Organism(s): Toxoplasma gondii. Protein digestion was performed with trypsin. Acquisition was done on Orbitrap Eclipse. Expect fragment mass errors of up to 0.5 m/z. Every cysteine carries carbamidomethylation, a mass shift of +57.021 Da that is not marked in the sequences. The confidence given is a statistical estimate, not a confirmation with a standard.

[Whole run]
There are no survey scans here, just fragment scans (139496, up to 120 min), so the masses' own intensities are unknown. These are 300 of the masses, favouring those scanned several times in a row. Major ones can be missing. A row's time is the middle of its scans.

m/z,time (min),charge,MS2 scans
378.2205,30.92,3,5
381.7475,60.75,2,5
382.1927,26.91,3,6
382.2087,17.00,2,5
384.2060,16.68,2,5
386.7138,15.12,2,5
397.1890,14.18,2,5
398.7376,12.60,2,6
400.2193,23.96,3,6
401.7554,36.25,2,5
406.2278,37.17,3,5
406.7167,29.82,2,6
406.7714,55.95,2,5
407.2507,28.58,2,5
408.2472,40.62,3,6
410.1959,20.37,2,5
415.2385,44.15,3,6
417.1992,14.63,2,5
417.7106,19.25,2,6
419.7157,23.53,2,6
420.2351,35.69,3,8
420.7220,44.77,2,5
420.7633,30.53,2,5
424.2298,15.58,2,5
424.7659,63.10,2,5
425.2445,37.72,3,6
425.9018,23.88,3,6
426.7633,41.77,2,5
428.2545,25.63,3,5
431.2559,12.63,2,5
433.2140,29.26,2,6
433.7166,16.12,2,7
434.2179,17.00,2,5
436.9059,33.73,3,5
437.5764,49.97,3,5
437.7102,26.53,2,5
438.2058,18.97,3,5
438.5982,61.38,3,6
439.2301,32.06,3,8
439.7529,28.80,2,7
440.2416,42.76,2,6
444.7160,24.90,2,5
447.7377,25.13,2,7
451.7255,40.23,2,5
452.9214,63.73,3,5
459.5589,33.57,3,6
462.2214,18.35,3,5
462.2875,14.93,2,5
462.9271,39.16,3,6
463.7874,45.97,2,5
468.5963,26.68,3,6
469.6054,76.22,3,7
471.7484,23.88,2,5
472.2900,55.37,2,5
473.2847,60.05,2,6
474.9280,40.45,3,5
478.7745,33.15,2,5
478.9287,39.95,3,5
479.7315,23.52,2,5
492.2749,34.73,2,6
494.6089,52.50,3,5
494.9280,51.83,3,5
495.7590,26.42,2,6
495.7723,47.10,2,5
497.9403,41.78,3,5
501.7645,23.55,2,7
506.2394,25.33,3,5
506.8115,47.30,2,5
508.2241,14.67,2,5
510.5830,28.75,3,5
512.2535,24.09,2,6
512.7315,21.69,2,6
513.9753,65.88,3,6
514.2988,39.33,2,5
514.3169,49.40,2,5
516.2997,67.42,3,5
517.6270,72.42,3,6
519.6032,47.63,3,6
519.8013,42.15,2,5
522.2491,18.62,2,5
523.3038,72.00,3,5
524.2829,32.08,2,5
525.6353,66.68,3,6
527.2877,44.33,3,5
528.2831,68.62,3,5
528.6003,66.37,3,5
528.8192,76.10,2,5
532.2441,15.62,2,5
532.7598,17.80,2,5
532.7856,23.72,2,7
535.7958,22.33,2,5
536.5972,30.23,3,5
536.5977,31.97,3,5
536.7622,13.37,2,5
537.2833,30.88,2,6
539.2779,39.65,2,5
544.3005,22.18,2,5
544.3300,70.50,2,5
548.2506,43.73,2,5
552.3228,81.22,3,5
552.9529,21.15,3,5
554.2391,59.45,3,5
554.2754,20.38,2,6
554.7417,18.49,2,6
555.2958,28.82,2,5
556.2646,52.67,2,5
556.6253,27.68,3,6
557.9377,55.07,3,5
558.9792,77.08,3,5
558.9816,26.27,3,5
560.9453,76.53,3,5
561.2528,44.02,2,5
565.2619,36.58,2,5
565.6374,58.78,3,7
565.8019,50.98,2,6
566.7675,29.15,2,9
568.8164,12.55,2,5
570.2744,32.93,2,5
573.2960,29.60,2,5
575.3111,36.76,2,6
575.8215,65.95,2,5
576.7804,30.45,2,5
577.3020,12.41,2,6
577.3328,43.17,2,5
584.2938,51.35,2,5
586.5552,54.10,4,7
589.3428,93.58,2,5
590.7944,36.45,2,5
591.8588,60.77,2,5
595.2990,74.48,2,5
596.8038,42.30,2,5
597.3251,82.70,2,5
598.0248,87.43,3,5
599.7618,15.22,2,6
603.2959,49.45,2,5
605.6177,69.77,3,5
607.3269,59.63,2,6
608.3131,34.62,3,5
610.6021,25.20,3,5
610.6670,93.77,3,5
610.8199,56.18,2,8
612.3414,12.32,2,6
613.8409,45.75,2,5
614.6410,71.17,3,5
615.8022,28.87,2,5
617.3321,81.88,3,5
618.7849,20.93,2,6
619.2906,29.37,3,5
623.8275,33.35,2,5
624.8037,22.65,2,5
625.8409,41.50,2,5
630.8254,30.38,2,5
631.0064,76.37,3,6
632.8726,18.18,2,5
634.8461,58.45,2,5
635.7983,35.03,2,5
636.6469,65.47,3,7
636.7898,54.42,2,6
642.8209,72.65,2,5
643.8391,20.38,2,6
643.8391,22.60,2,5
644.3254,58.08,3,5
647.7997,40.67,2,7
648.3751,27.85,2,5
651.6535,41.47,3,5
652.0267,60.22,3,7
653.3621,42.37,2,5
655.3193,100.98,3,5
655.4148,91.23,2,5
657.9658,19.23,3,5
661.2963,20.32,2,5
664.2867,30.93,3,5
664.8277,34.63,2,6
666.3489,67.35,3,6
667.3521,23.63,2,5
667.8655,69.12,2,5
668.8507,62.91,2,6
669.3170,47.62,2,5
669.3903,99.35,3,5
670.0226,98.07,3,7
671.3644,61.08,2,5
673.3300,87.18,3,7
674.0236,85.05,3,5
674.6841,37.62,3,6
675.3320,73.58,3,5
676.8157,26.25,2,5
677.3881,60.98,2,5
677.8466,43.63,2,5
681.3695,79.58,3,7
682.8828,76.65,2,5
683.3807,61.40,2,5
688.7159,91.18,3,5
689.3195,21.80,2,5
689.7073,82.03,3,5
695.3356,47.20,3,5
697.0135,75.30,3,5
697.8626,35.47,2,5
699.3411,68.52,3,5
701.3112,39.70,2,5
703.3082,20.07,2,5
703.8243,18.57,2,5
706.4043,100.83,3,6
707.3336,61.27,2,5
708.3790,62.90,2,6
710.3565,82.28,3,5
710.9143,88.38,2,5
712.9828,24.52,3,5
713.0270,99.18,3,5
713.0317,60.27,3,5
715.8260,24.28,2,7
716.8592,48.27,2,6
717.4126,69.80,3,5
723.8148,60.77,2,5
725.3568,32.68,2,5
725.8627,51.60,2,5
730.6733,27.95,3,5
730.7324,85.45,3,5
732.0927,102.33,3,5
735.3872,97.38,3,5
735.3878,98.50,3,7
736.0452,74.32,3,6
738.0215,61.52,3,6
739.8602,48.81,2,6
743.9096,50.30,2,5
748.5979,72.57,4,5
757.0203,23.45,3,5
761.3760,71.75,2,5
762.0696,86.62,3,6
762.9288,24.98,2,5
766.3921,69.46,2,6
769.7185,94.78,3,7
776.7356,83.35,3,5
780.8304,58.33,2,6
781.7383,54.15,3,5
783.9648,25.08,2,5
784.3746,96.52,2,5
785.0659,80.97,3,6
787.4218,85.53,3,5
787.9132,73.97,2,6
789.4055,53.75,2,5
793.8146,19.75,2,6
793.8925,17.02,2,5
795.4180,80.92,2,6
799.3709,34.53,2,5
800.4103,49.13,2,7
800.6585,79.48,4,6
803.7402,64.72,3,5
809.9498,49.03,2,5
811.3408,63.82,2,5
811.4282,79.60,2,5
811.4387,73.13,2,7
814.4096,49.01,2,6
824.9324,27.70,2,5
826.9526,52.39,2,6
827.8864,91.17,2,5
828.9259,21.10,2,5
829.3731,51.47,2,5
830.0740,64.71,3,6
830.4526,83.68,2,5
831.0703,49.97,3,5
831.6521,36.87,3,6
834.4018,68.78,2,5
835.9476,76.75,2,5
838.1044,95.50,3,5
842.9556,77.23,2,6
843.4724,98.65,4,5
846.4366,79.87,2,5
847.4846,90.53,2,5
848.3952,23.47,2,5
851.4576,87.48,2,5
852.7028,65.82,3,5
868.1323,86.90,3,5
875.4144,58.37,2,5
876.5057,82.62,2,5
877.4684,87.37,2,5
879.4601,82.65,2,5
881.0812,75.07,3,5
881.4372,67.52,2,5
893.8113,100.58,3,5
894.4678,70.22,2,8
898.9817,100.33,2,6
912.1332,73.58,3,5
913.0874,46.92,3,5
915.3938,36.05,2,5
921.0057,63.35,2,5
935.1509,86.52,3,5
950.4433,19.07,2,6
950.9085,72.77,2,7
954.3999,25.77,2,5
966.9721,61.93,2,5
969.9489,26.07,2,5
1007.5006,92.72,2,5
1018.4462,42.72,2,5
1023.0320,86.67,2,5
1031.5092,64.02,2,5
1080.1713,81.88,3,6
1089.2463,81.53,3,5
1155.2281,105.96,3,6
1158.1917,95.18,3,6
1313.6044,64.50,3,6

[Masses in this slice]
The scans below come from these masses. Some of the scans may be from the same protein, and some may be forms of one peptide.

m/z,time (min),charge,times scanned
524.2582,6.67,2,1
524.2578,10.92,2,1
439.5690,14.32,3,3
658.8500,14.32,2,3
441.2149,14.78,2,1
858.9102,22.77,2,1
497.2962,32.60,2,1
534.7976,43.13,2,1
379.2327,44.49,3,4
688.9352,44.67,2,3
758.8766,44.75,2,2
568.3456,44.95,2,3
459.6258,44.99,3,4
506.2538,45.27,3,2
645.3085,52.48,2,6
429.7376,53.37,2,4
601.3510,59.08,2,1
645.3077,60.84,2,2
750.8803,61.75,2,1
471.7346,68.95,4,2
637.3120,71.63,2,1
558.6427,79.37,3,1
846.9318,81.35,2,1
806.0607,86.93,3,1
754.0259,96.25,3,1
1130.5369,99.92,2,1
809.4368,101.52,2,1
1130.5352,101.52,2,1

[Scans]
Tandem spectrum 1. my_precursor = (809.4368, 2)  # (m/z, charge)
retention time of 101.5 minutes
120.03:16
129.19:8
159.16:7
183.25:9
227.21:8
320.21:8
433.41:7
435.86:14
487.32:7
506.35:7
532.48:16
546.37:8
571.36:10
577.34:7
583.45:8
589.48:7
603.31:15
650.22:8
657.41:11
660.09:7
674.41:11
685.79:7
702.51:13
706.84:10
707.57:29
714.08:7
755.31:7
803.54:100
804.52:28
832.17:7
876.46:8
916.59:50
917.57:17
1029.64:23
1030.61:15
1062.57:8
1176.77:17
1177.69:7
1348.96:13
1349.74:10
What it could be: {"LGVGDFLLPEASPFR": "99%"}
Protein: Cap-specific mRNA (nucleoside-2'-O-)-methyltransferase 2 (TGME49_278500, S8GAI8)
Fragment ions: 120.03 Imm-F, 506.35 y4, 571.36 b6-H2O, 577.34 y5, 589.48 b6, 702.51 b7, 803.54 y7, 804.52 y7 iso1, 916.59 y8, 917.57 y8 iso1, 1029.64 y9, 1030.61 y9 iso1, 1176.77 y10, 1177.69 y10 iso1, 1348.96 y12

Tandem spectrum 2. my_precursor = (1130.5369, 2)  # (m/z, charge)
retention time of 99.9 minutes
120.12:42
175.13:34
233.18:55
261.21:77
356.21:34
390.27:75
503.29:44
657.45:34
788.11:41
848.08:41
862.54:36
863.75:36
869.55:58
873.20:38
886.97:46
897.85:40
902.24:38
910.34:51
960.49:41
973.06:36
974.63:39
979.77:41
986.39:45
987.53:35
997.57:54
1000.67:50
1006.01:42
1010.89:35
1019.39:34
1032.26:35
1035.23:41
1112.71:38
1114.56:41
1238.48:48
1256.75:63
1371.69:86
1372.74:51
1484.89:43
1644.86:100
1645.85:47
What it could be: {"FIELLCLDCVQSTEEFTR": "99%"}
Protein: Spindle assembly abnormal protein 6 N-terminal domain-containing protein (TGME49_301420, A0A125YIU0)
Fragment ions: 175.13 y1, 233.18 a2, 261.21 b2, 390.27 b3, 503.29 b4, 869.55 y7, 997.57 y8, 1000.67 y16^2, 1256.75 y10, 1371.69 y11, 1372.74 y11 iso1, 1484.89 y12, 1644.86 y13, 1645.85 y13 iso1

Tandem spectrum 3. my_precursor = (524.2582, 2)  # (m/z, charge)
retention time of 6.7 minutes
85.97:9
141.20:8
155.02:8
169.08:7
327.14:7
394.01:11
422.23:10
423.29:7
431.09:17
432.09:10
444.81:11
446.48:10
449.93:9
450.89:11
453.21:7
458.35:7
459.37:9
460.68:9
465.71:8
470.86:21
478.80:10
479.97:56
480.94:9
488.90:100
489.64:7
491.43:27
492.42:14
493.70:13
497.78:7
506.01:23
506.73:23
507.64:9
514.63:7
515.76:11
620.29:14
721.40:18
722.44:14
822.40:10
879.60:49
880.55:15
What it could be: {"APGTTEGASTR": "99%"}
Protein: Spindle assembly abnormal protein 6 N-terminal domain-containing protein (TGME49_301420, A0A125YIU0)
Fragment ions: 141.20 a2, 169.08 b2, 327.14 b4, 479.97 y10-H2O^2, 488.90 y10^2, 491.43 y5, 620.29 y6, 721.40 y7, 822.40 y8, 879.60 y9, 880.55 y9 iso1

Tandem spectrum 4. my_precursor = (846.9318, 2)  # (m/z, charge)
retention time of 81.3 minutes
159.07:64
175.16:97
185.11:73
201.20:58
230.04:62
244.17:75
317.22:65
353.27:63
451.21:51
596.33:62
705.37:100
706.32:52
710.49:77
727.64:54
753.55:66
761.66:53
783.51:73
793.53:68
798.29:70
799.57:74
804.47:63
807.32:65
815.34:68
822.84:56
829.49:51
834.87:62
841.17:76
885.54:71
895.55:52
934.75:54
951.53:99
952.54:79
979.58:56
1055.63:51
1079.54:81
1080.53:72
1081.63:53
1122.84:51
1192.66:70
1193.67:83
What it could be: {"SSGVGLLQFVSGEDAAR": "90%"}
Protein: RRM domain-containing protein (TGME49_254220, S8F7B3)
Fragment ions: 175.16 y1 or b2, 317.22 y3, 705.37 y7, 706.32 y7 iso1, 804.47 y8, 951.53 y9, 1079.54 y10, 1192.66 y11

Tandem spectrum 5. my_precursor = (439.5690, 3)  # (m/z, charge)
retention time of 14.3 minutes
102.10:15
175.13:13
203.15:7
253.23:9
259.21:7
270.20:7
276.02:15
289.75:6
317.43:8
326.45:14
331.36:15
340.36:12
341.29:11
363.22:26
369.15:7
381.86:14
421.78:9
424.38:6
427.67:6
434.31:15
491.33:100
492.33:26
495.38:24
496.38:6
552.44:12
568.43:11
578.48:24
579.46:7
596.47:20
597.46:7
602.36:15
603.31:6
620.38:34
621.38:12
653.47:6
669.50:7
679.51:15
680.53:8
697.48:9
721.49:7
Compared with scan 3, this peptide measures about 269.18 Da heavier. Shared peaks include that scan's y5, y6 and y7. Shifted by that mass: scan 3's b4 to 596.47 (b6 here).
What it could be: {"LRAPGTTEGASTR": "99%"}
Protein: Spindle assembly abnormal protein 6 N-terminal domain-containing protein (TGME49_301420, A0A125YIU0)
Fragment ions: 175.13 y1, 253.23 b2-NH3, 259.21 y2-NH3, 270.20 b2, 289.75 b6-H2O^2, 340.36 b7-H2O^2, 363.22 y3, 434.31 y4, 491.33 y5, 492.33 y5 iso1, 495.38 b5, 496.38 b5 iso1, 596.47 b6, 597.46 b6 iso1, 602.36 y12^2 or y6-H2O, 620.38 y6, 621.38 y6 iso1, 679.51 b7-H2O, 680.53 b7-H2O iso1, 697.48 b7, 721.49 y7

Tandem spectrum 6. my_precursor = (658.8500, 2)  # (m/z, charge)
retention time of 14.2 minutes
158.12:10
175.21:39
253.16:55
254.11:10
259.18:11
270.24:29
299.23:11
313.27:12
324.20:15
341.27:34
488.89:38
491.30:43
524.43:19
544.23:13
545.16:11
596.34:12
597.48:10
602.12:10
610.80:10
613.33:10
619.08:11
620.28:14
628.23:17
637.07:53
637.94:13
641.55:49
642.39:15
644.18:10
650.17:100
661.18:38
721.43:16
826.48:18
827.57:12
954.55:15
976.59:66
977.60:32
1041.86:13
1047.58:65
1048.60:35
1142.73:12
Same neutral mass as scan 5, in a different charge state and at about the same time. Recurring here: that scan's b2, b6, y1, y5, y6 and y7.
What it could be: {"LRAPGTTEGASTR": "99%"}
Protein: Spindle assembly abnormal protein 6 N-terminal domain-containing protein (TGME49_301420, A0A125YIU0)
Fragment ions: 158.12 y1-NH3, 175.21 y1, 253.16 b2-NH3, 259.18 y2-NH3, 270.24 b2, 313.27 a3, 324.20 b3-NH3, 341.27 b3, 488.89 y10^2, 491.30 y5, 524.43 y11^2, 596.34 b6, 620.28 y6, 650.17 precursor-H2O^2, 721.43 y7, 826.48 b8, 827.57 b8 iso1, 954.55 b10, 976.59 y10, 977.60 y10 iso1, 1047.58 y11, 1048.60 y11 iso1, 1142.73 b12

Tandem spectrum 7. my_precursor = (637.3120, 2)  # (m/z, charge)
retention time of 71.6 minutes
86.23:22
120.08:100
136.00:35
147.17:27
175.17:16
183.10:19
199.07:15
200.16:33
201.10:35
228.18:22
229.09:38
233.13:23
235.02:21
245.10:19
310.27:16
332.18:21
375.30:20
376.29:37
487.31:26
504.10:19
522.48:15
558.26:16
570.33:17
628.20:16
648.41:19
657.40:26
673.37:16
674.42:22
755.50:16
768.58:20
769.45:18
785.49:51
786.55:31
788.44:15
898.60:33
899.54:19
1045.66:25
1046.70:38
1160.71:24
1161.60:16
What it could be: {"LDFIQSMEYK": "99%"}
Protein: Spindle assembly abnormal protein 6 N-terminal domain-containing protein (TGME49_301420, A0A125YIU0)
Fragment ions: 120.08 Imm-F, 136.00 Imm-Y, 147.17 y1, 201.10 a2, 229.09 b2, 310.27 y2, 376.29 b3, 570.33 y4, 657.40 y5, 785.49 y6, 786.55 y6 iso1, 898.60 y7, 899.54 y7 iso1, 1045.66 y8, 1160.71 y9, 1161.60 y9 iso1

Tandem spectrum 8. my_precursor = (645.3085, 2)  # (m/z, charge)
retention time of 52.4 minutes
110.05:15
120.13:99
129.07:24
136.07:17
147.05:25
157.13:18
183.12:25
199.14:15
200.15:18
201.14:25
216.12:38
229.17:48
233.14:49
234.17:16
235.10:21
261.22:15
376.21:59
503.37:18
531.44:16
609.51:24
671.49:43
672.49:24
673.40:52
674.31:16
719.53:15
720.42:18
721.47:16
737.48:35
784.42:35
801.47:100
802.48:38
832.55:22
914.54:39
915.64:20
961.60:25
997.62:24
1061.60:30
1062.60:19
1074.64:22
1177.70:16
Against scan 7, this peptide measures about 15.99 Da heavier. Shared peaks include that scan's b2 and b3. Moved by the same mass: scan 7's y5 to 673.40, y6 to 801.47, y7 to 914.54, y8 to 1061.60.
What it could be: {"LDFIQSM[+15.9949]EYK": "99%"}
Protein: Spindle assembly abnormal protein 6 N-terminal domain-containing protein (TGME49_301420, A0A125YIU0)
Fragment ions: 120.13 Imm-F, 136.07 Imm-Y, 201.14 a2, 229.17 b2, 376.21 b3, 531.44 y8^2, 673.40 y5, 674.31 y5 iso1, 784.42 y6-NH3, 801.47 y6, 802.48 y6 iso1, 914.54 y7, 915.64 y7 iso1, 1061.60 y8, 1062.60 y8 iso1

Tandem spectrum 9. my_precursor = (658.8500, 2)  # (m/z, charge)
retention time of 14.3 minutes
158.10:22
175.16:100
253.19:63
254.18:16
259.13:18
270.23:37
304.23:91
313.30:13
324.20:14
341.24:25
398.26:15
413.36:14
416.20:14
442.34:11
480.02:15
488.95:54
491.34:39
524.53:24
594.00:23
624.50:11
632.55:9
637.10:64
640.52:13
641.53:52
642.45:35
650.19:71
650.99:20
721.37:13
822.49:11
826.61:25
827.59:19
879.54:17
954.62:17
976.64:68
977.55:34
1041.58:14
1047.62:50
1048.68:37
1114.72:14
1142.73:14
Same precursor as scan 6 and at about the same time. Shared peaks include scan 6's b12, y1, y5, y7, y10, y10^2, y11 and y11^2.
What it could be: {"LRAPGTTEGASTR": "99%"}
Protein: Spindle assembly abnormal protein 6 N-terminal domain-containing protein (TGME49_301420, A0A125YIU0)
Fragment ions: 158.10 y1-NH3, 175.16 y1, 253.19 b2-NH3, 259.13 y2-NH3, 270.23 b2, 313.30 a3, 324.20 b3-NH3, 341.24 b3, 416.20 y4-H2O, 442.34 b9^2, 480.02 y10-H2O^2, 488.95 y10^2, 491.34 y5, 524.53 y11^2, 650.19 precursor-H2O^2, 721.37 y7, 822.49 y8, 826.61 b8, 879.54 y9, 954.62 b10, 976.64 y10, 977.55 y10 iso1, 1041.58 b11, 1047.62 y11, 1048.68 y11 iso1, 1114.72 a12, 1142.73 b12

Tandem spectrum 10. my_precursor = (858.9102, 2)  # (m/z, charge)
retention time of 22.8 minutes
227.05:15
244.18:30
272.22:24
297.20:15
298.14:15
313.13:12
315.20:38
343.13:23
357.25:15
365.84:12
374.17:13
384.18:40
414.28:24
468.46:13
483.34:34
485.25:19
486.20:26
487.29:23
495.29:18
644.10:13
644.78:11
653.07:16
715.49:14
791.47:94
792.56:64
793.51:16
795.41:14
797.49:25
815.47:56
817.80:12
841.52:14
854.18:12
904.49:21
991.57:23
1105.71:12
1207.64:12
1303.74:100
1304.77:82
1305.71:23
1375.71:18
What it could be: {"EAAAAPTNSLPSNSSGSR": "90%"}
Protein: Endonuclease/exonuclease/phosphatase family protein (TGME49_204410, S8F5P9)
Fragment ions: 244.18 a3 or y2-H2O, 272.22 b3, 315.20 a4, 343.13 b4, 414.28 b5, 483.34 a6, 791.47 y8, 795.41 b9-H2O, 904.49 y9, 991.57 y10, 1105.71 y11, 1207.64 b13-NH3, 1303.74 y13, 1304.77 y13 iso1

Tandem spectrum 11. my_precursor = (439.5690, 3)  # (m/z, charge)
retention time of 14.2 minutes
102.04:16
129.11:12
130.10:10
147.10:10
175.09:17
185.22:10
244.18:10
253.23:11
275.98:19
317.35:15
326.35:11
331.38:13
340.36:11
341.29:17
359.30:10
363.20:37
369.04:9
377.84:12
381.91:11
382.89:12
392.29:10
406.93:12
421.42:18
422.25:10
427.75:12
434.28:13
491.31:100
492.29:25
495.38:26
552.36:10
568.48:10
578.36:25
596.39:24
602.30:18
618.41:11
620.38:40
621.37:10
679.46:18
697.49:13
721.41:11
Same precursor as scan 5 and at about the same time. Shared peaks include scan 5's b6, b7, y1, y3, y4, y5, y6 and y7.
What it could be: {"LRAPGTTEGASTR": "99%"}
Protein: Spindle assembly abnormal protein 6 N-terminal domain-containing protein (TGME49_301420, A0A125YIU0)
Fragment ions: 175.09 y1, 253.23 b2-NH3, 340.36 b7-H2O^2, 341.29 b3, 363.20 y3, 434.28 y4, 491.31 y5, 492.29 y5 iso1, 495.38 b5, 578.36 b6-H2O, 596.39 b6, 602.30 y12^2 or y6-H2O, 620.38 y6, 621.37 y6 iso1, 679.46 b7-H2O, 697.49 b7, 721.41 y7

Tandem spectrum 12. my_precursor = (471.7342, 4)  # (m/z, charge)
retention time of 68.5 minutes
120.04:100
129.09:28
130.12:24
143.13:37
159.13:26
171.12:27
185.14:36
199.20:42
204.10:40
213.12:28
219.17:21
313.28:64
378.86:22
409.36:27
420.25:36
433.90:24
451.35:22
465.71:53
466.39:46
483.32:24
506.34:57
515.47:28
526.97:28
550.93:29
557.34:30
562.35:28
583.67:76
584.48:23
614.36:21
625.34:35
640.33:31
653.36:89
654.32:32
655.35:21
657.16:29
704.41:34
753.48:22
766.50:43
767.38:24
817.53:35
What it could be: {"EPHCFLAVLIM[+15.9949]HTN[+0.9840]GK": "95%"}
Protein: Spindle assembly abnormal protein 6 N-terminal domain-containing protein (TGME49_301420, A0A125YIU0)
Fragment ions: 120.04 Imm-F, 129.09 y1-H2O, 199.20 a2, 204.10 y2, 409.36 y7^2, 420.25 y4, 465.71 y8^2, 515.47 y9^2, 550.93 y10^2, 557.34 y5, 704.41 y6, 817.53 y7

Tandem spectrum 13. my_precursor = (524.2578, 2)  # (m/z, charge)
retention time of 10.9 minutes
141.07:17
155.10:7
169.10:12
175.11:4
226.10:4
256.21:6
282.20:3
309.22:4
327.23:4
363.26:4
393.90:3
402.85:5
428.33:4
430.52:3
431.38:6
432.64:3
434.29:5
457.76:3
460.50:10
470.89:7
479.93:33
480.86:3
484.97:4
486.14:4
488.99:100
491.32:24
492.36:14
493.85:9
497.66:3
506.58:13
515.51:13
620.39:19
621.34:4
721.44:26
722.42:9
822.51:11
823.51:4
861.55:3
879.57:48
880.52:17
The same precursor as scan 3, but 4 min later. Shared peaks include scan 3's b2, b4, y5, y6, y7, y8, y9 and y10^2.
What it could be: {"APGTTEGASTR": "99%"}
Protein: Spindle assembly abnormal protein 6 N-terminal domain-containing protein (TGME49_301420, A0A125YIU0)
Fragment ions: 141.07 a2, 169.10 b2, 175.11 y1, 226.10 b3, 309.22 b4-H2O, 327.23 b4, 363.26 y3, 428.33 b5, 434.29 y4, 479.93 y10-H2O^2, 488.99 y10^2, 491.32 y5, 515.51 precursor-H2O^2, 620.39 y6, 621.34 y6 iso1, 721.44 y7, 722.42 y7 iso1, 822.51 y8, 823.51 y8 iso1, 861.55 y9-H2O, 879.57 y9, 880.52 y9 iso1

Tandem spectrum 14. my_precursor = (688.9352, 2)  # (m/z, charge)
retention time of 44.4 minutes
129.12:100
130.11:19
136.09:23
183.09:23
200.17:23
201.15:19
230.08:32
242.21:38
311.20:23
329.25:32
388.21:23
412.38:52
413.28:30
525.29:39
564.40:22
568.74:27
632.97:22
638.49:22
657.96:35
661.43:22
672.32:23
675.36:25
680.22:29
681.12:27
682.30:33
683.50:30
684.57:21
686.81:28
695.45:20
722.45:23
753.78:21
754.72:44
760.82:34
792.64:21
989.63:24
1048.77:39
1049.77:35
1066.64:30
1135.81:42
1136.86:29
What it could be: {"LKSPSLLLHLQK": "90%"}
Protein: Spindle assembly abnormal protein 6 N-terminal domain-containing protein (TGME49_301420, A0A125YIU0)
Fragment ions: 129.12 y1-H2O, 242.21 b2, 311.20 b3-H2O, 329.25 b3, 388.21 y3, 525.29 y4, 638.49 y5, 680.22 precursor-H2O^2, 722.45 b7-NH3, 989.63 b9, 1048.77 y9, 1135.81 y10, 1136.86 y10 iso1

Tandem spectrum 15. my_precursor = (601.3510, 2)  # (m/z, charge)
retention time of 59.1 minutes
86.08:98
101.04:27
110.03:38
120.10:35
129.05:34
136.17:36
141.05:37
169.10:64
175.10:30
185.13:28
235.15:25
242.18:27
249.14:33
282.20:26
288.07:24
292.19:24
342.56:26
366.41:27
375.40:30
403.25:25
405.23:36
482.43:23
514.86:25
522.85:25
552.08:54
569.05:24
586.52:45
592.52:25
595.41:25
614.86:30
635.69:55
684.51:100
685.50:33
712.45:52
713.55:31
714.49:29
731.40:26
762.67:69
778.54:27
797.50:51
What it could be: {"IYQLPALANAK": "45%", "something unlisted": "55%"}
Protein: Endonuclease/exonuclease/phosphatase family protein (TGME49_204410, S8F5P9), if the peptide is right
Fragment ions: 129.05 y1-H2O, 136.17 Imm-Y, 249.14 a2, 403.25 y4, 405.23 b3, 592.52 precursor-H2O^2, 684.51 y7, 685.50 y7 iso1, 797.50 y8

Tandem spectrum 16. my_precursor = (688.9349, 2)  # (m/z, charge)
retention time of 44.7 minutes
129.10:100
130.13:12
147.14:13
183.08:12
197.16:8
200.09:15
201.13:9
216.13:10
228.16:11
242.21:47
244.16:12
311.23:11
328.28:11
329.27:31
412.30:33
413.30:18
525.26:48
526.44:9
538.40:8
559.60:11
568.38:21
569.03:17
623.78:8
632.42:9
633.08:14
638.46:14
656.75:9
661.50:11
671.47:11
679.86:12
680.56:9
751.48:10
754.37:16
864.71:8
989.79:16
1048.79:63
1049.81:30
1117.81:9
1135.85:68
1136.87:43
The same precursor as scan 14 and at about the same time. Recurring here: that scan's b2, b3, b9, y4, y5, y9 and y10.
What it could be: {"LKSPSLLLHLQK": "99%"}
Protein: Spindle assembly abnormal protein 6 N-terminal domain-containing protein (TGME49_301420, A0A125YIU0)
Fragment ions: 129.10 y1-H2O, 147.14 y1, 242.21 b2, 311.23 b3-H2O, 329.27 b3, 525.26 y4, 526.44 y4 iso1, 559.60 y10-H2O^2, 568.38 y10^2, 632.42 y11^2, 638.46 y5, 679.86 precursor-H2O^2, 751.48 y6, 864.71 y7, 989.79 b9, 1048.79 y9, 1049.81 y9 iso1, 1117.81 y10-H2O, 1135.85 y10, 1136.87 y10 iso1

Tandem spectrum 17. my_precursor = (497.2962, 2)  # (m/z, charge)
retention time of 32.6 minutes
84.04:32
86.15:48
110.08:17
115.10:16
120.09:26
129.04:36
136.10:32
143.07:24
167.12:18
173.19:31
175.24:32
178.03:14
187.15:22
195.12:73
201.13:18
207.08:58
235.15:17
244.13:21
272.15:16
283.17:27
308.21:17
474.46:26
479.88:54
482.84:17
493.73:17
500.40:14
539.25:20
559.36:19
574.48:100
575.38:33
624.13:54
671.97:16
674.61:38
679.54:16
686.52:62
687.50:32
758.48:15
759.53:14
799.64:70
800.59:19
What it could be: {"GHLGEVLIR": "90%", "GHLGEVLLR": "10%"}
These differ only by I and L, which have the same mass.
Fragment ions (first sequence): 86.15 Imm-L/I, 110.08 Imm-H, 167.12 a2, 175.24 y1, 195.12 b2, 308.21 b3, 500.40 y4, 686.52 y6, 687.50 y6 iso1, 799.64 y7, 800.59 y7 iso1

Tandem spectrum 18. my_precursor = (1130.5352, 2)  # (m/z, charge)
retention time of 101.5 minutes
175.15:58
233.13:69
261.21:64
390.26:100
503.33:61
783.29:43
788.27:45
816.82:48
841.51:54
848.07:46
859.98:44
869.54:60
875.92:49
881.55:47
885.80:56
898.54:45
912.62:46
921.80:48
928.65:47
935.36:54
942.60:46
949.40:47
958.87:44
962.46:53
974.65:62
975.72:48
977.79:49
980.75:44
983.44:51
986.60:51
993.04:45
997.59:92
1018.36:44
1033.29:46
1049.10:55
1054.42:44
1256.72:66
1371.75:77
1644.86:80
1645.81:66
The same precursor as scan 2, but 2 min later. Shared peaks include scan 2's b3, b4, y1, y7, y8, y10, y11 and y13.
What it could be: {"FIELLCLDCVQSTEEFTR": "99%"}
Protein: Spindle assembly abnormal protein 6 N-terminal domain-containing protein (TGME49_301420, A0A125YIU0)
Fragment ions: 175.15 y1, 233.13 a2, 261.21 b2, 390.26 b3, 503.33 b4, 869.54 y7, 986.60 b8-H2O, 997.59 y8, 1256.72 y10, 1371.75 y11, 1644.86 y13, 1645.81 y13 iso1

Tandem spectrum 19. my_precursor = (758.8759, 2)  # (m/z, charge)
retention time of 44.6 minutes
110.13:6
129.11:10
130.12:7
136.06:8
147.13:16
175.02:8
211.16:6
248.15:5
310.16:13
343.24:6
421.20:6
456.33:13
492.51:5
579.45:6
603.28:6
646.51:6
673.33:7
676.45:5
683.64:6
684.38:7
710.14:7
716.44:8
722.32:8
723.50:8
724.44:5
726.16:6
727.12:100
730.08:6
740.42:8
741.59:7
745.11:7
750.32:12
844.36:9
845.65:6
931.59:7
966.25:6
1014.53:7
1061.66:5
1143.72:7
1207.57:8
Compared with scan 8, the neutral mass is about 227.13 Da heavier. Shared peaks include that scan's y5. Shifted by that mass: that scan's b2 to 456.33 (b4 here), b3 to 603.28 (b5 here).
What it could be: {"ARLDFIQSM[+15.9949]EYK": "99%"}
Protein: Spindle assembly abnormal protein 6 N-terminal domain-containing protein (TGME49_301420, A0A125YIU0)
Fragment ions: 129.11 y1-H2O, 136.06 Imm-Y, 147.13 y1, 211.16 b2-NH3, 310.16 y2, 421.20 y3-H2O, 456.33 b4, 603.28 b5, 673.33 y5, 716.44 b6, 723.50 y11^2, 844.36 b7, 931.59 b8, 1207.57 b10

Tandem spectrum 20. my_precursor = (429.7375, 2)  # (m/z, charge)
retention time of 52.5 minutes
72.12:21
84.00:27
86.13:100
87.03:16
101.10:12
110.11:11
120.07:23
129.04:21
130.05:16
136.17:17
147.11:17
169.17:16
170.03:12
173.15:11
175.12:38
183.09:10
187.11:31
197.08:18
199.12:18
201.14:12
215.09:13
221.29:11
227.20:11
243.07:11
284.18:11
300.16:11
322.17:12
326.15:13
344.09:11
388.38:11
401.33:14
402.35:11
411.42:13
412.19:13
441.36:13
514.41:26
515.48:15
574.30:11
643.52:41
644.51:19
What it could be: no peptide assigned

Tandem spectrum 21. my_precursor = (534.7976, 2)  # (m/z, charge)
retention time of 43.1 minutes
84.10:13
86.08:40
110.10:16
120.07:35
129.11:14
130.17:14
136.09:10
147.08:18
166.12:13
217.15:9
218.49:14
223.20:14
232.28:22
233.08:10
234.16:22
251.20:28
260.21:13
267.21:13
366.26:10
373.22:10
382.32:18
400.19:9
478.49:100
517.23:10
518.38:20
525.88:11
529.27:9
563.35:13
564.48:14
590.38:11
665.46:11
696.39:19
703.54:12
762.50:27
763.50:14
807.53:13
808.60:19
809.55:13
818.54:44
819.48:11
What it could be: {"LHDIGCLLK": "99%"}
Protein: Spindle assembly abnormal protein 6 N-terminal domain-containing protein (TGME49_301420, A0A125YIU0)
Fragment ions: 110.10 Imm-H, 129.11 y1-H2O, 130.17 y1-NH3, 147.08 y1, 223.20 a2, 251.20 b2, 260.21 y2, 267.21 y4^2, 366.26 b3, 373.22 y3, 478.49 y8^2, 518.38 b5-H2O, 525.88 precursor-H2O^2, 590.38 y5, 696.39 b6, 703.54 y6, 818.54 y7, 819.48 y7 iso1

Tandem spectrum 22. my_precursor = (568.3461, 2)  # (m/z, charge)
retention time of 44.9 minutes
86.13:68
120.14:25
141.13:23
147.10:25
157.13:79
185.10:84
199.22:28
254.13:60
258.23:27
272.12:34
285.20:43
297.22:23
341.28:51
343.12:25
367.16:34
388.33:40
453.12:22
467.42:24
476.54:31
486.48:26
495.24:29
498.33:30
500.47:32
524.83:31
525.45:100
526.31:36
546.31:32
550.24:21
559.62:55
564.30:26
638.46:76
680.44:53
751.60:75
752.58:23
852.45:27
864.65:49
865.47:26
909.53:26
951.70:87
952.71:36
Against scan 16, the neutral mass is about 241.18 Da lighter. The peaks in common include scan 16's y1, y4, y5, y6 and y7.
What it could be: {"SPSLLLHLQK": "99%"}
Protein: Spindle assembly abnormal protein 6 N-terminal domain-containing protein (TGME49_301420, A0A125YIU0)
Fragment ions: 86.13 Imm-L/I, 147.10 y1, 157.13 a2, 185.10 b2, 254.13 b3-H2O, 258.23 y2-NH3, 272.12 b3, 367.16 b4-H2O, 388.33 y3, 467.42 y8-H2O^2, 476.54 y8^2, 486.48 b9-H2O^2, 498.33 b5, 524.83 y9^2, 525.45 y4, 526.31 y4 iso1, 559.62 precursor-H2O^2, 638.46 y5, 751.60 y6, 752.58 y6 iso1, 864.65 y7, 865.47 y7 iso1, 951.70 y8, 952.71 y8 iso1

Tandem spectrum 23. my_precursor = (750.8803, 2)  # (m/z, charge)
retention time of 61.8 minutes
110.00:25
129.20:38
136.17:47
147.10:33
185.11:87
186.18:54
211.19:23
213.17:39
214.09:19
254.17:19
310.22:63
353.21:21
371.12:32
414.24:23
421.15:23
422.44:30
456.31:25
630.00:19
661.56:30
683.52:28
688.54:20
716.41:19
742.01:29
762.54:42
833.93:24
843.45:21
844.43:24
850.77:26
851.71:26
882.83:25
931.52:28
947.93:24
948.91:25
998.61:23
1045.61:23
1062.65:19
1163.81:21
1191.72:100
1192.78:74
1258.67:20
Against scan 19, this peptide measures about 15.99 Da lighter. The peaks in common include that scan's b4, b6, b7, b8, y1 and y2. Moved by the same mass: scan 19's b10 to 1191.72.
What it could be: {"ARLDFIQSMEYK": "99%"}
Protein: Spindle assembly abnormal protein 6 N-terminal domain-containing protein (TGME49_301420, A0A125YIU0)
Fragment ions: 129.20 y1-H2O, 136.17 Imm-Y, 147.10 y1, 211.19 b2-NH3, 310.22 y2, 421.15 y3-H2O, 456.31 b4, 716.41 b6, 742.01 precursor-H2O^2, 844.43 b7, 931.52 b8, 1045.61 y8, 1062.65 b9, 1191.72 b10, 1192.78 b10 iso1

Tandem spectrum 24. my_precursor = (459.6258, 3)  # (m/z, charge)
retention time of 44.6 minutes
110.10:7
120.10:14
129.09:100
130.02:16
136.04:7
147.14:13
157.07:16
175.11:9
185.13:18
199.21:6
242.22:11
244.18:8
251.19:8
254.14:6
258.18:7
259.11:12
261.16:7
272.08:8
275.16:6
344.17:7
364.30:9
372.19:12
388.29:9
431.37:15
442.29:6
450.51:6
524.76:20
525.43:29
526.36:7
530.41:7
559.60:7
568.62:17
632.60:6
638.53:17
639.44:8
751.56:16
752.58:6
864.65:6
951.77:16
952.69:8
The same neutral mass as scan 14, in a different charge state and at about the same time. Shared peaks include that scan's b2, y3 and y5.
What it could be: {"LKSPSLLLHLQK": "99%"}
Protein: Spindle assembly abnormal protein 6 N-terminal domain-containing protein (TGME49_301420, A0A125YIU0)
Fragment ions: 110.10 Imm-H, 129.09 y1-H2O, 147.14 y1, 242.22 b2, 251.19 y6^3, 258.18 y2-NH3, 275.16 y2, 388.29 y3, 524.76 y9^2, 559.60 y10-H2O^2, 568.62 y10^2, 632.60 y11^2, 638.53 y5, 639.44 y5 iso1, 751.56 y6, 752.58 y6 iso1, 864.65 y7, 951.77 y8, 952.69 y8 iso1

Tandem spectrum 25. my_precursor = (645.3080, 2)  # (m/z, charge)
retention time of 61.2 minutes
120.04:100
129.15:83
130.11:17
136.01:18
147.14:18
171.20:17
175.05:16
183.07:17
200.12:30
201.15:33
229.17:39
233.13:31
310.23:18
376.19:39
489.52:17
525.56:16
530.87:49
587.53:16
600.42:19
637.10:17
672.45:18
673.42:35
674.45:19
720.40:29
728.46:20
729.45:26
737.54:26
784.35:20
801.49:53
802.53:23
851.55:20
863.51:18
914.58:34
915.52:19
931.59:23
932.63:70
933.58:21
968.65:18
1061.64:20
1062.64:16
The same precursor as scan 8, but 9 min later. The peaks in common include scan 8's b2, b3, y5, y6, y7 and y8.
What it could be: {"LDFIQSM[+15.9949]EYK": "99%"}
Protein: Spindle assembly abnormal protein 6 N-terminal domain-containing protein (TGME49_301420, A0A125YIU0)
Fragment ions: 120.04 Imm-F, 129.15 y1-H2O, 147.14 y1, 201.15 a2, 229.17 b2, 310.23 y2, 376.19 b3, 489.52 b4, 600.42 b5-NH3, 673.42 y5, 674.45 y5 iso1, 784.35 y6-NH3, 801.49 y6, 802.53 y6 iso1, 851.55 b7, 914.58 y7, 915.52 y7 iso1, 1061.64 y8, 1062.64 y8 iso1

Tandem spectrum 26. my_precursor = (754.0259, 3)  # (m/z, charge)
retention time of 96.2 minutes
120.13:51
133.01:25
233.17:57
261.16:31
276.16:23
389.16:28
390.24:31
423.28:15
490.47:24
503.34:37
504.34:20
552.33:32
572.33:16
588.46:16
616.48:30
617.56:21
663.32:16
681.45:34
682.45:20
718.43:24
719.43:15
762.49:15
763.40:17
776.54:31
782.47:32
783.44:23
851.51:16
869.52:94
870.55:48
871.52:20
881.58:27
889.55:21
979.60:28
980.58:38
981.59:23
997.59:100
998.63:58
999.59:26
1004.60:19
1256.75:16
The same neutral mass as scan 18, at another charge, but 5 min earlier. Shared peaks include scan 18's b2, b3, b4, y7, y8 and y10.
What it could be: {"FIELLCLDCVQSTEEFTR": "99%"}
Protein: Spindle assembly abnormal protein 6 N-terminal domain-containing protein (TGME49_301420, A0A125YIU0)
Fragment ions: 120.13 Imm-F, 233.17 a2, 261.16 b2, 276.16 y2, 390.24 b3, 423.28 y3, 503.34 b4, 552.33 y4, 588.46 a5, 616.48 b5, 663.32 y5-H2O, 681.45 y5, 776.54 b6, 782.47 y6, 851.51 y7-H2O, 869.52 y7, 870.55 y7 iso1, 889.55 b7, 979.60 y8-H2O, 997.59 y8, 998.63 y8 iso1, 1004.60 b8, 1256.75 y10

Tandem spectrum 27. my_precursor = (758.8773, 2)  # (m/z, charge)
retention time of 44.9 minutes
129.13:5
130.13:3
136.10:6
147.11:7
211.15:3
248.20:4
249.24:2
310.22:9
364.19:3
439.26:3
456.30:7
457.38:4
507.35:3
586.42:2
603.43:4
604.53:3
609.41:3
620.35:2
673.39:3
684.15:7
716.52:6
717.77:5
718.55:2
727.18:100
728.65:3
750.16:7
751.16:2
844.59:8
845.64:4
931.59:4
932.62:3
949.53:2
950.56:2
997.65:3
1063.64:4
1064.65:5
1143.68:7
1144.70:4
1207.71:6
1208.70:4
The same precursor as scan 19 and at about the same time. Shared peaks include scan 19's b5, b6, b7, b8, b10, y1, y2 and y5.
What it could be: {"ARLDFIQSM[+15.9949]EYK": "99%"}
Protein: Spindle assembly abnormal protein 6 N-terminal domain-containing protein (TGME49_301420, A0A125YIU0)
Fragment ions: 129.13 y1-H2O, 136.10 Imm-Y, 147.11 y1, 211.15 b2-NH3, 310.22 y2, 456.30 b4, 603.43 b5, 673.39 y5, 716.52 b6, 844.59 b7, 845.64 b7 iso1, 931.59 b8, 932.62 b8 iso1, 1207.71 b10, 1208.70 b10 iso1

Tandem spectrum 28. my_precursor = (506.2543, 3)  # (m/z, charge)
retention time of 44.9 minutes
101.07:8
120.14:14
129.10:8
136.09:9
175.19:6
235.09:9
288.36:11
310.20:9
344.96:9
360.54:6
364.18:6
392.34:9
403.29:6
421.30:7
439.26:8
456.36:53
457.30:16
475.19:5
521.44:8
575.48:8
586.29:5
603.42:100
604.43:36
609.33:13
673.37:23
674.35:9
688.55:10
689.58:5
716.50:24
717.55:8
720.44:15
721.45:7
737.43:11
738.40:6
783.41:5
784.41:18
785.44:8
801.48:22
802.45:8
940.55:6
The same neutral mass as scan 27, in a different charge state and at about the same time. Recurring here: scan 27's b4, b5, b6, y2 and y5.
What it could be: {"ARLDFIQSM[+15.9949]EYK": "99%"}
Protein: Spindle assembly abnormal protein 6 N-terminal domain-containing protein (TGME49_301420, A0A125YIU0)
Fragment ions: 120.14 Imm-F, 129.10 y1-H2O, 136.09 Imm-Y, 310.20 y2, 392.34 y6-H2O^2, 421.30 y3-H2O, 439.26 y3, 456.36 b4, 457.30 b4 iso1, 575.48 a5, 586.29 y4, 603.42 b5, 673.37 y5, 674.35 y5 iso1, 716.50 b6, 717.55 b6 iso1, 783.41 y6-H2O, 784.41 y6-NH3, 785.44 y6-NH3 iso1, 801.48 y6, 802.45 y6 iso1

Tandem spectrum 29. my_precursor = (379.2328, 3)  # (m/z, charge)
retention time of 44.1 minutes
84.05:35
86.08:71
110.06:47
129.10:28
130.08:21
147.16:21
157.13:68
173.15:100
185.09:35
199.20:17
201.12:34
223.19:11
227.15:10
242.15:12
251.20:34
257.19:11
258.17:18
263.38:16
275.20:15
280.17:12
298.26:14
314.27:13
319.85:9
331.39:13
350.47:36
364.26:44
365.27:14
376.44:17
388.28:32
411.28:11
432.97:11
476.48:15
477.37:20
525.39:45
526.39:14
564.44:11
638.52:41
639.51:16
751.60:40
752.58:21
Same neutral mass as scan 22, at another charge. Shared peaks include scan 22's b2, y1, y3, y4, y5, y6 and y8^2.
What it could be: {"SPSLLLHLQK": "99%"}
Protein: Spindle assembly abnormal protein 6 N-terminal domain-containing protein (TGME49_301420, A0A125YIU0)
Fragment ions: 86.08 Imm-L/I, 110.06 Imm-H, 147.16 y1, 157.13 a2, 185.09 b2, 251.20 y6^3, 257.19 y2-H2O, 258.17 y2-NH3, 263.38 y4^2, 275.20 y2, 319.85 y5^2, 350.47 y9^3, 376.44 y6^2, 388.28 y3, 432.97 y7^2, 476.48 y8^2, 525.39 y4, 526.39 y4 iso1, 638.52 y5, 639.51 y5 iso1, 751.60 y6, 752.58 y6 iso1

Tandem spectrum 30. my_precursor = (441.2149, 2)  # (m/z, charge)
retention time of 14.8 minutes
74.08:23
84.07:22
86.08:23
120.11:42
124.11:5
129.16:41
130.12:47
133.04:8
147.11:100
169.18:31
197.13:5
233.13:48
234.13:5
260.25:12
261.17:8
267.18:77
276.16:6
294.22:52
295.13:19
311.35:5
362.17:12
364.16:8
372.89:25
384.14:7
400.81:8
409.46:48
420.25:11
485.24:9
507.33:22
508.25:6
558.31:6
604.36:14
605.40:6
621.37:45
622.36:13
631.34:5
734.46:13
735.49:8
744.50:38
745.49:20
What it could be: {"M[+15.9949]LNSCIK": "99%"}
Protein: Spindle assembly abnormal protein 6 N-terminal domain-containing protein (TGME49_301420, A0A125YIU0)
Fragment ions: 86.08 Imm-L/I, 120.11 a1, 129.16 y1-H2O, 130.12 y1-NH3, 147.11 y1, 233.13 a2, 260.25 y2, 261.17 b2, 311.35 y5^2, 420.25 y3, 507.33 y4, 508.25 y4 iso1, 604.36 y5-NH3 or b5-H2O, 621.37 y5, 734.46 y6

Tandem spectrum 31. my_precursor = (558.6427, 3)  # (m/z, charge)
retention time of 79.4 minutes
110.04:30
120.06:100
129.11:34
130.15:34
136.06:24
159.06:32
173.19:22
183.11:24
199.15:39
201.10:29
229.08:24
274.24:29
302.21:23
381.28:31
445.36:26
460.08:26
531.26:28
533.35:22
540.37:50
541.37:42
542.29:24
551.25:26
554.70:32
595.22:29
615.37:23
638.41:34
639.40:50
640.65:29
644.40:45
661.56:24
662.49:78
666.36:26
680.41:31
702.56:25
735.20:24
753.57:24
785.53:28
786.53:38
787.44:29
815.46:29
What it could be: no reliable match

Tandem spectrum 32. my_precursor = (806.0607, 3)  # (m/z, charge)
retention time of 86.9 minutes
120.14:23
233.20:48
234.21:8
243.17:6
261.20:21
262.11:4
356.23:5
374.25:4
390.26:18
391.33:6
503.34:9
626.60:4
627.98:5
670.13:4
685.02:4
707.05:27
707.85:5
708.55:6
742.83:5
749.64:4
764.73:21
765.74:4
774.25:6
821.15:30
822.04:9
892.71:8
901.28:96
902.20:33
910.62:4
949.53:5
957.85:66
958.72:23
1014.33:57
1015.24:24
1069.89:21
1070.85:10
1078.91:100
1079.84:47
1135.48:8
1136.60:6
Relative to scan 2, the neutral mass is about 156.10 Da heavier. Recurring here: scan 2's b2, b3 and b4. Shifted by that mass, divided by the ion's charge: scan 2's y16^2 to 1078.91 (y17^2 here).
What it could be: {"FIELLCLDCVQSTEEFTRR": "99%"}
Protein: Spindle assembly abnormal protein 6 N-terminal domain-containing protein (TGME49_301420, A0A125YIU0)
Fragment ions: 120.14 Imm-F, 233.20 a2, 243.17 b2-H2O, 261.20 b2, 390.26 b3, 391.33 b3 iso1, 503.34 b4, 707.05 y11^2, 708.55 y5, 764.73 y12^2, 821.15 y13^2, 901.28 y14^2, 910.62 b15-H2O^2, 957.85 y15^2, 1014.33 y16^2, 1069.89 y17-H2O^2 or y17-NH3^2, 1078.91 y17^2

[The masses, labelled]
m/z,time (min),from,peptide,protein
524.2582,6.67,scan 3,APGTTEGASTR,Spindle assembly abnormal protein 6 N-terminal domain-containing protein (A0A125YIU0)
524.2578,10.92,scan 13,APGTTEGASTR,Spindle assembly abnormal protein 6 N-terminal domain-containing protein (A0A125YIU0)
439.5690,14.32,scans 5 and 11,LRAPGTTEGASTR,Spindle assembly abnormal protein 6 N-terminal domain-containing protein (A0A125YIU0)
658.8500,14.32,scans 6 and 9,LRAPGTTEGASTR,Spindle assembly abnormal protein 6 N-terminal domain-containing protein (A0A125YIU0)
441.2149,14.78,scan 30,M[+15.9949]LNSCIK,Spindle assembly abnormal protein 6 N-terminal domain-containing protein (A0A125YIU0)
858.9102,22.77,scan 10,EAAAAPTNSLPSNSSGSR,Endonuclease/exonuclease/phosphatase family protein (S8F5P9)
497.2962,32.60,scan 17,GHLGEVLIR,-
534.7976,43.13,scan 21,LHDIGCLLK,Spindle assembly abnormal protein 6 N-terminal domain-containing protein (A0A125YIU0)
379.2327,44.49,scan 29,SPSLLLHLQK,Spindle assembly abnormal protein 6 N-terminal domain-containing protein (A0A125YIU0)
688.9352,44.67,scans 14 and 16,LKSPSLLLHLQK,Spindle assembly abnormal protein 6 N-terminal domain-containing protein (A0A125YIU0)
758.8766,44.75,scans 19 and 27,ARLDFIQSM[+15.9949]EYK,Spindle assembly abnormal protein 6 N-terminal domain-containing protein (A0A125YIU0)
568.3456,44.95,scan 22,SPSLLLHLQK,Spindle assembly abnormal protein 6 N-terminal domain-containing protein (A0A125YIU0)
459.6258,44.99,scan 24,LKSPSLLLHLQK,Spindle assembly abnormal protein 6 N-terminal domain-containing protein (A0A125YIU0)
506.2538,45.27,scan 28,ARLDFIQSM[+15.9949]EYK,Spindle assembly abnormal protein 6 N-terminal domain-containing protein (A0A125YIU0)
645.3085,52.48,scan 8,LDFIQSM[+15.9949]EYK,Spindle assembly abnormal protein 6 N-terminal domain-containing protein (A0A125YIU0)
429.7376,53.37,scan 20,no label,-
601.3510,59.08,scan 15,IYQLPALANAK (only a guess),"Endonuclease/exonuclease/phosphatase family protein (S8F5P9), if the peptide is right"
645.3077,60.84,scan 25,LDFIQSM[+15.9949]EYK,Spindle assembly abnormal protein 6 N-terminal domain-containing protein (A0A125YIU0)
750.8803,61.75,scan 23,ARLDFIQSMEYK,Spindle assembly abnormal protein 6 N-terminal domain-containing protein (A0A125YIU0)
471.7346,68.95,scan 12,EPHCFLAVLIM[+15.9949]HTN[+0.9840]GK,Spindle assembly abnormal protein 6 N-terminal domain-containing protein (A0A125YIU0)
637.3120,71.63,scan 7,LDFIQSMEYK,Spindle assembly abnormal protein 6 N-terminal domain-containing protein (A0A125YIU0)
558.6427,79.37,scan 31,no label,-
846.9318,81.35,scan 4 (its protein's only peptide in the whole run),SSGVGLLQFVSGEDAAR,RRM domain-containing protein (S8F7B3) (rests on one peptide)
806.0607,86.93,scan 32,FIELLCLDCVQSTEEFTRR,Spindle assembly abnormal protein 6 N-terminal domain-containing protein (A0A125YIU0)
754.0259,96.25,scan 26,FIELLCLDCVQSTEEFTR,Spindle assembly abnormal protein 6 N-terminal domain-containing protein (A0A125YIU0)
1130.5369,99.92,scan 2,FIELLCLDCVQSTEEFTR,Spindle assembly abnormal protein 6 N-terminal domain-containing protein (A0A125YIU0)
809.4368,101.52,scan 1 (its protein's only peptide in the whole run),LGVGDFLLPEASPFR,Cap-specific mRNA (nucleoside-2'-O-)-methyltransferase 2 (S8GAI8) (rests on one peptide)
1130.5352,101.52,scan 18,FIELLCLDCVQSTEEFTR,Spindle assembly abnormal protein 6 N-terminal domain-containing protein (A0A125YIU0)

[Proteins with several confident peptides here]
- Scans 2, 3, 5, 6, 7, 8, 9, 11, 12, 13, 14, 16, 18, 19, 21, 22, 23, 24, 25, 26, 27, 28, 29, 30 and 32: 11 peptides of Spindle assembly abnormal protein 6 N-terminal domain-containing protein (TGME49_301420, A0A125YIU0). These scans cover residues 133-186, 206-226 and 249-261 of its 263 residues.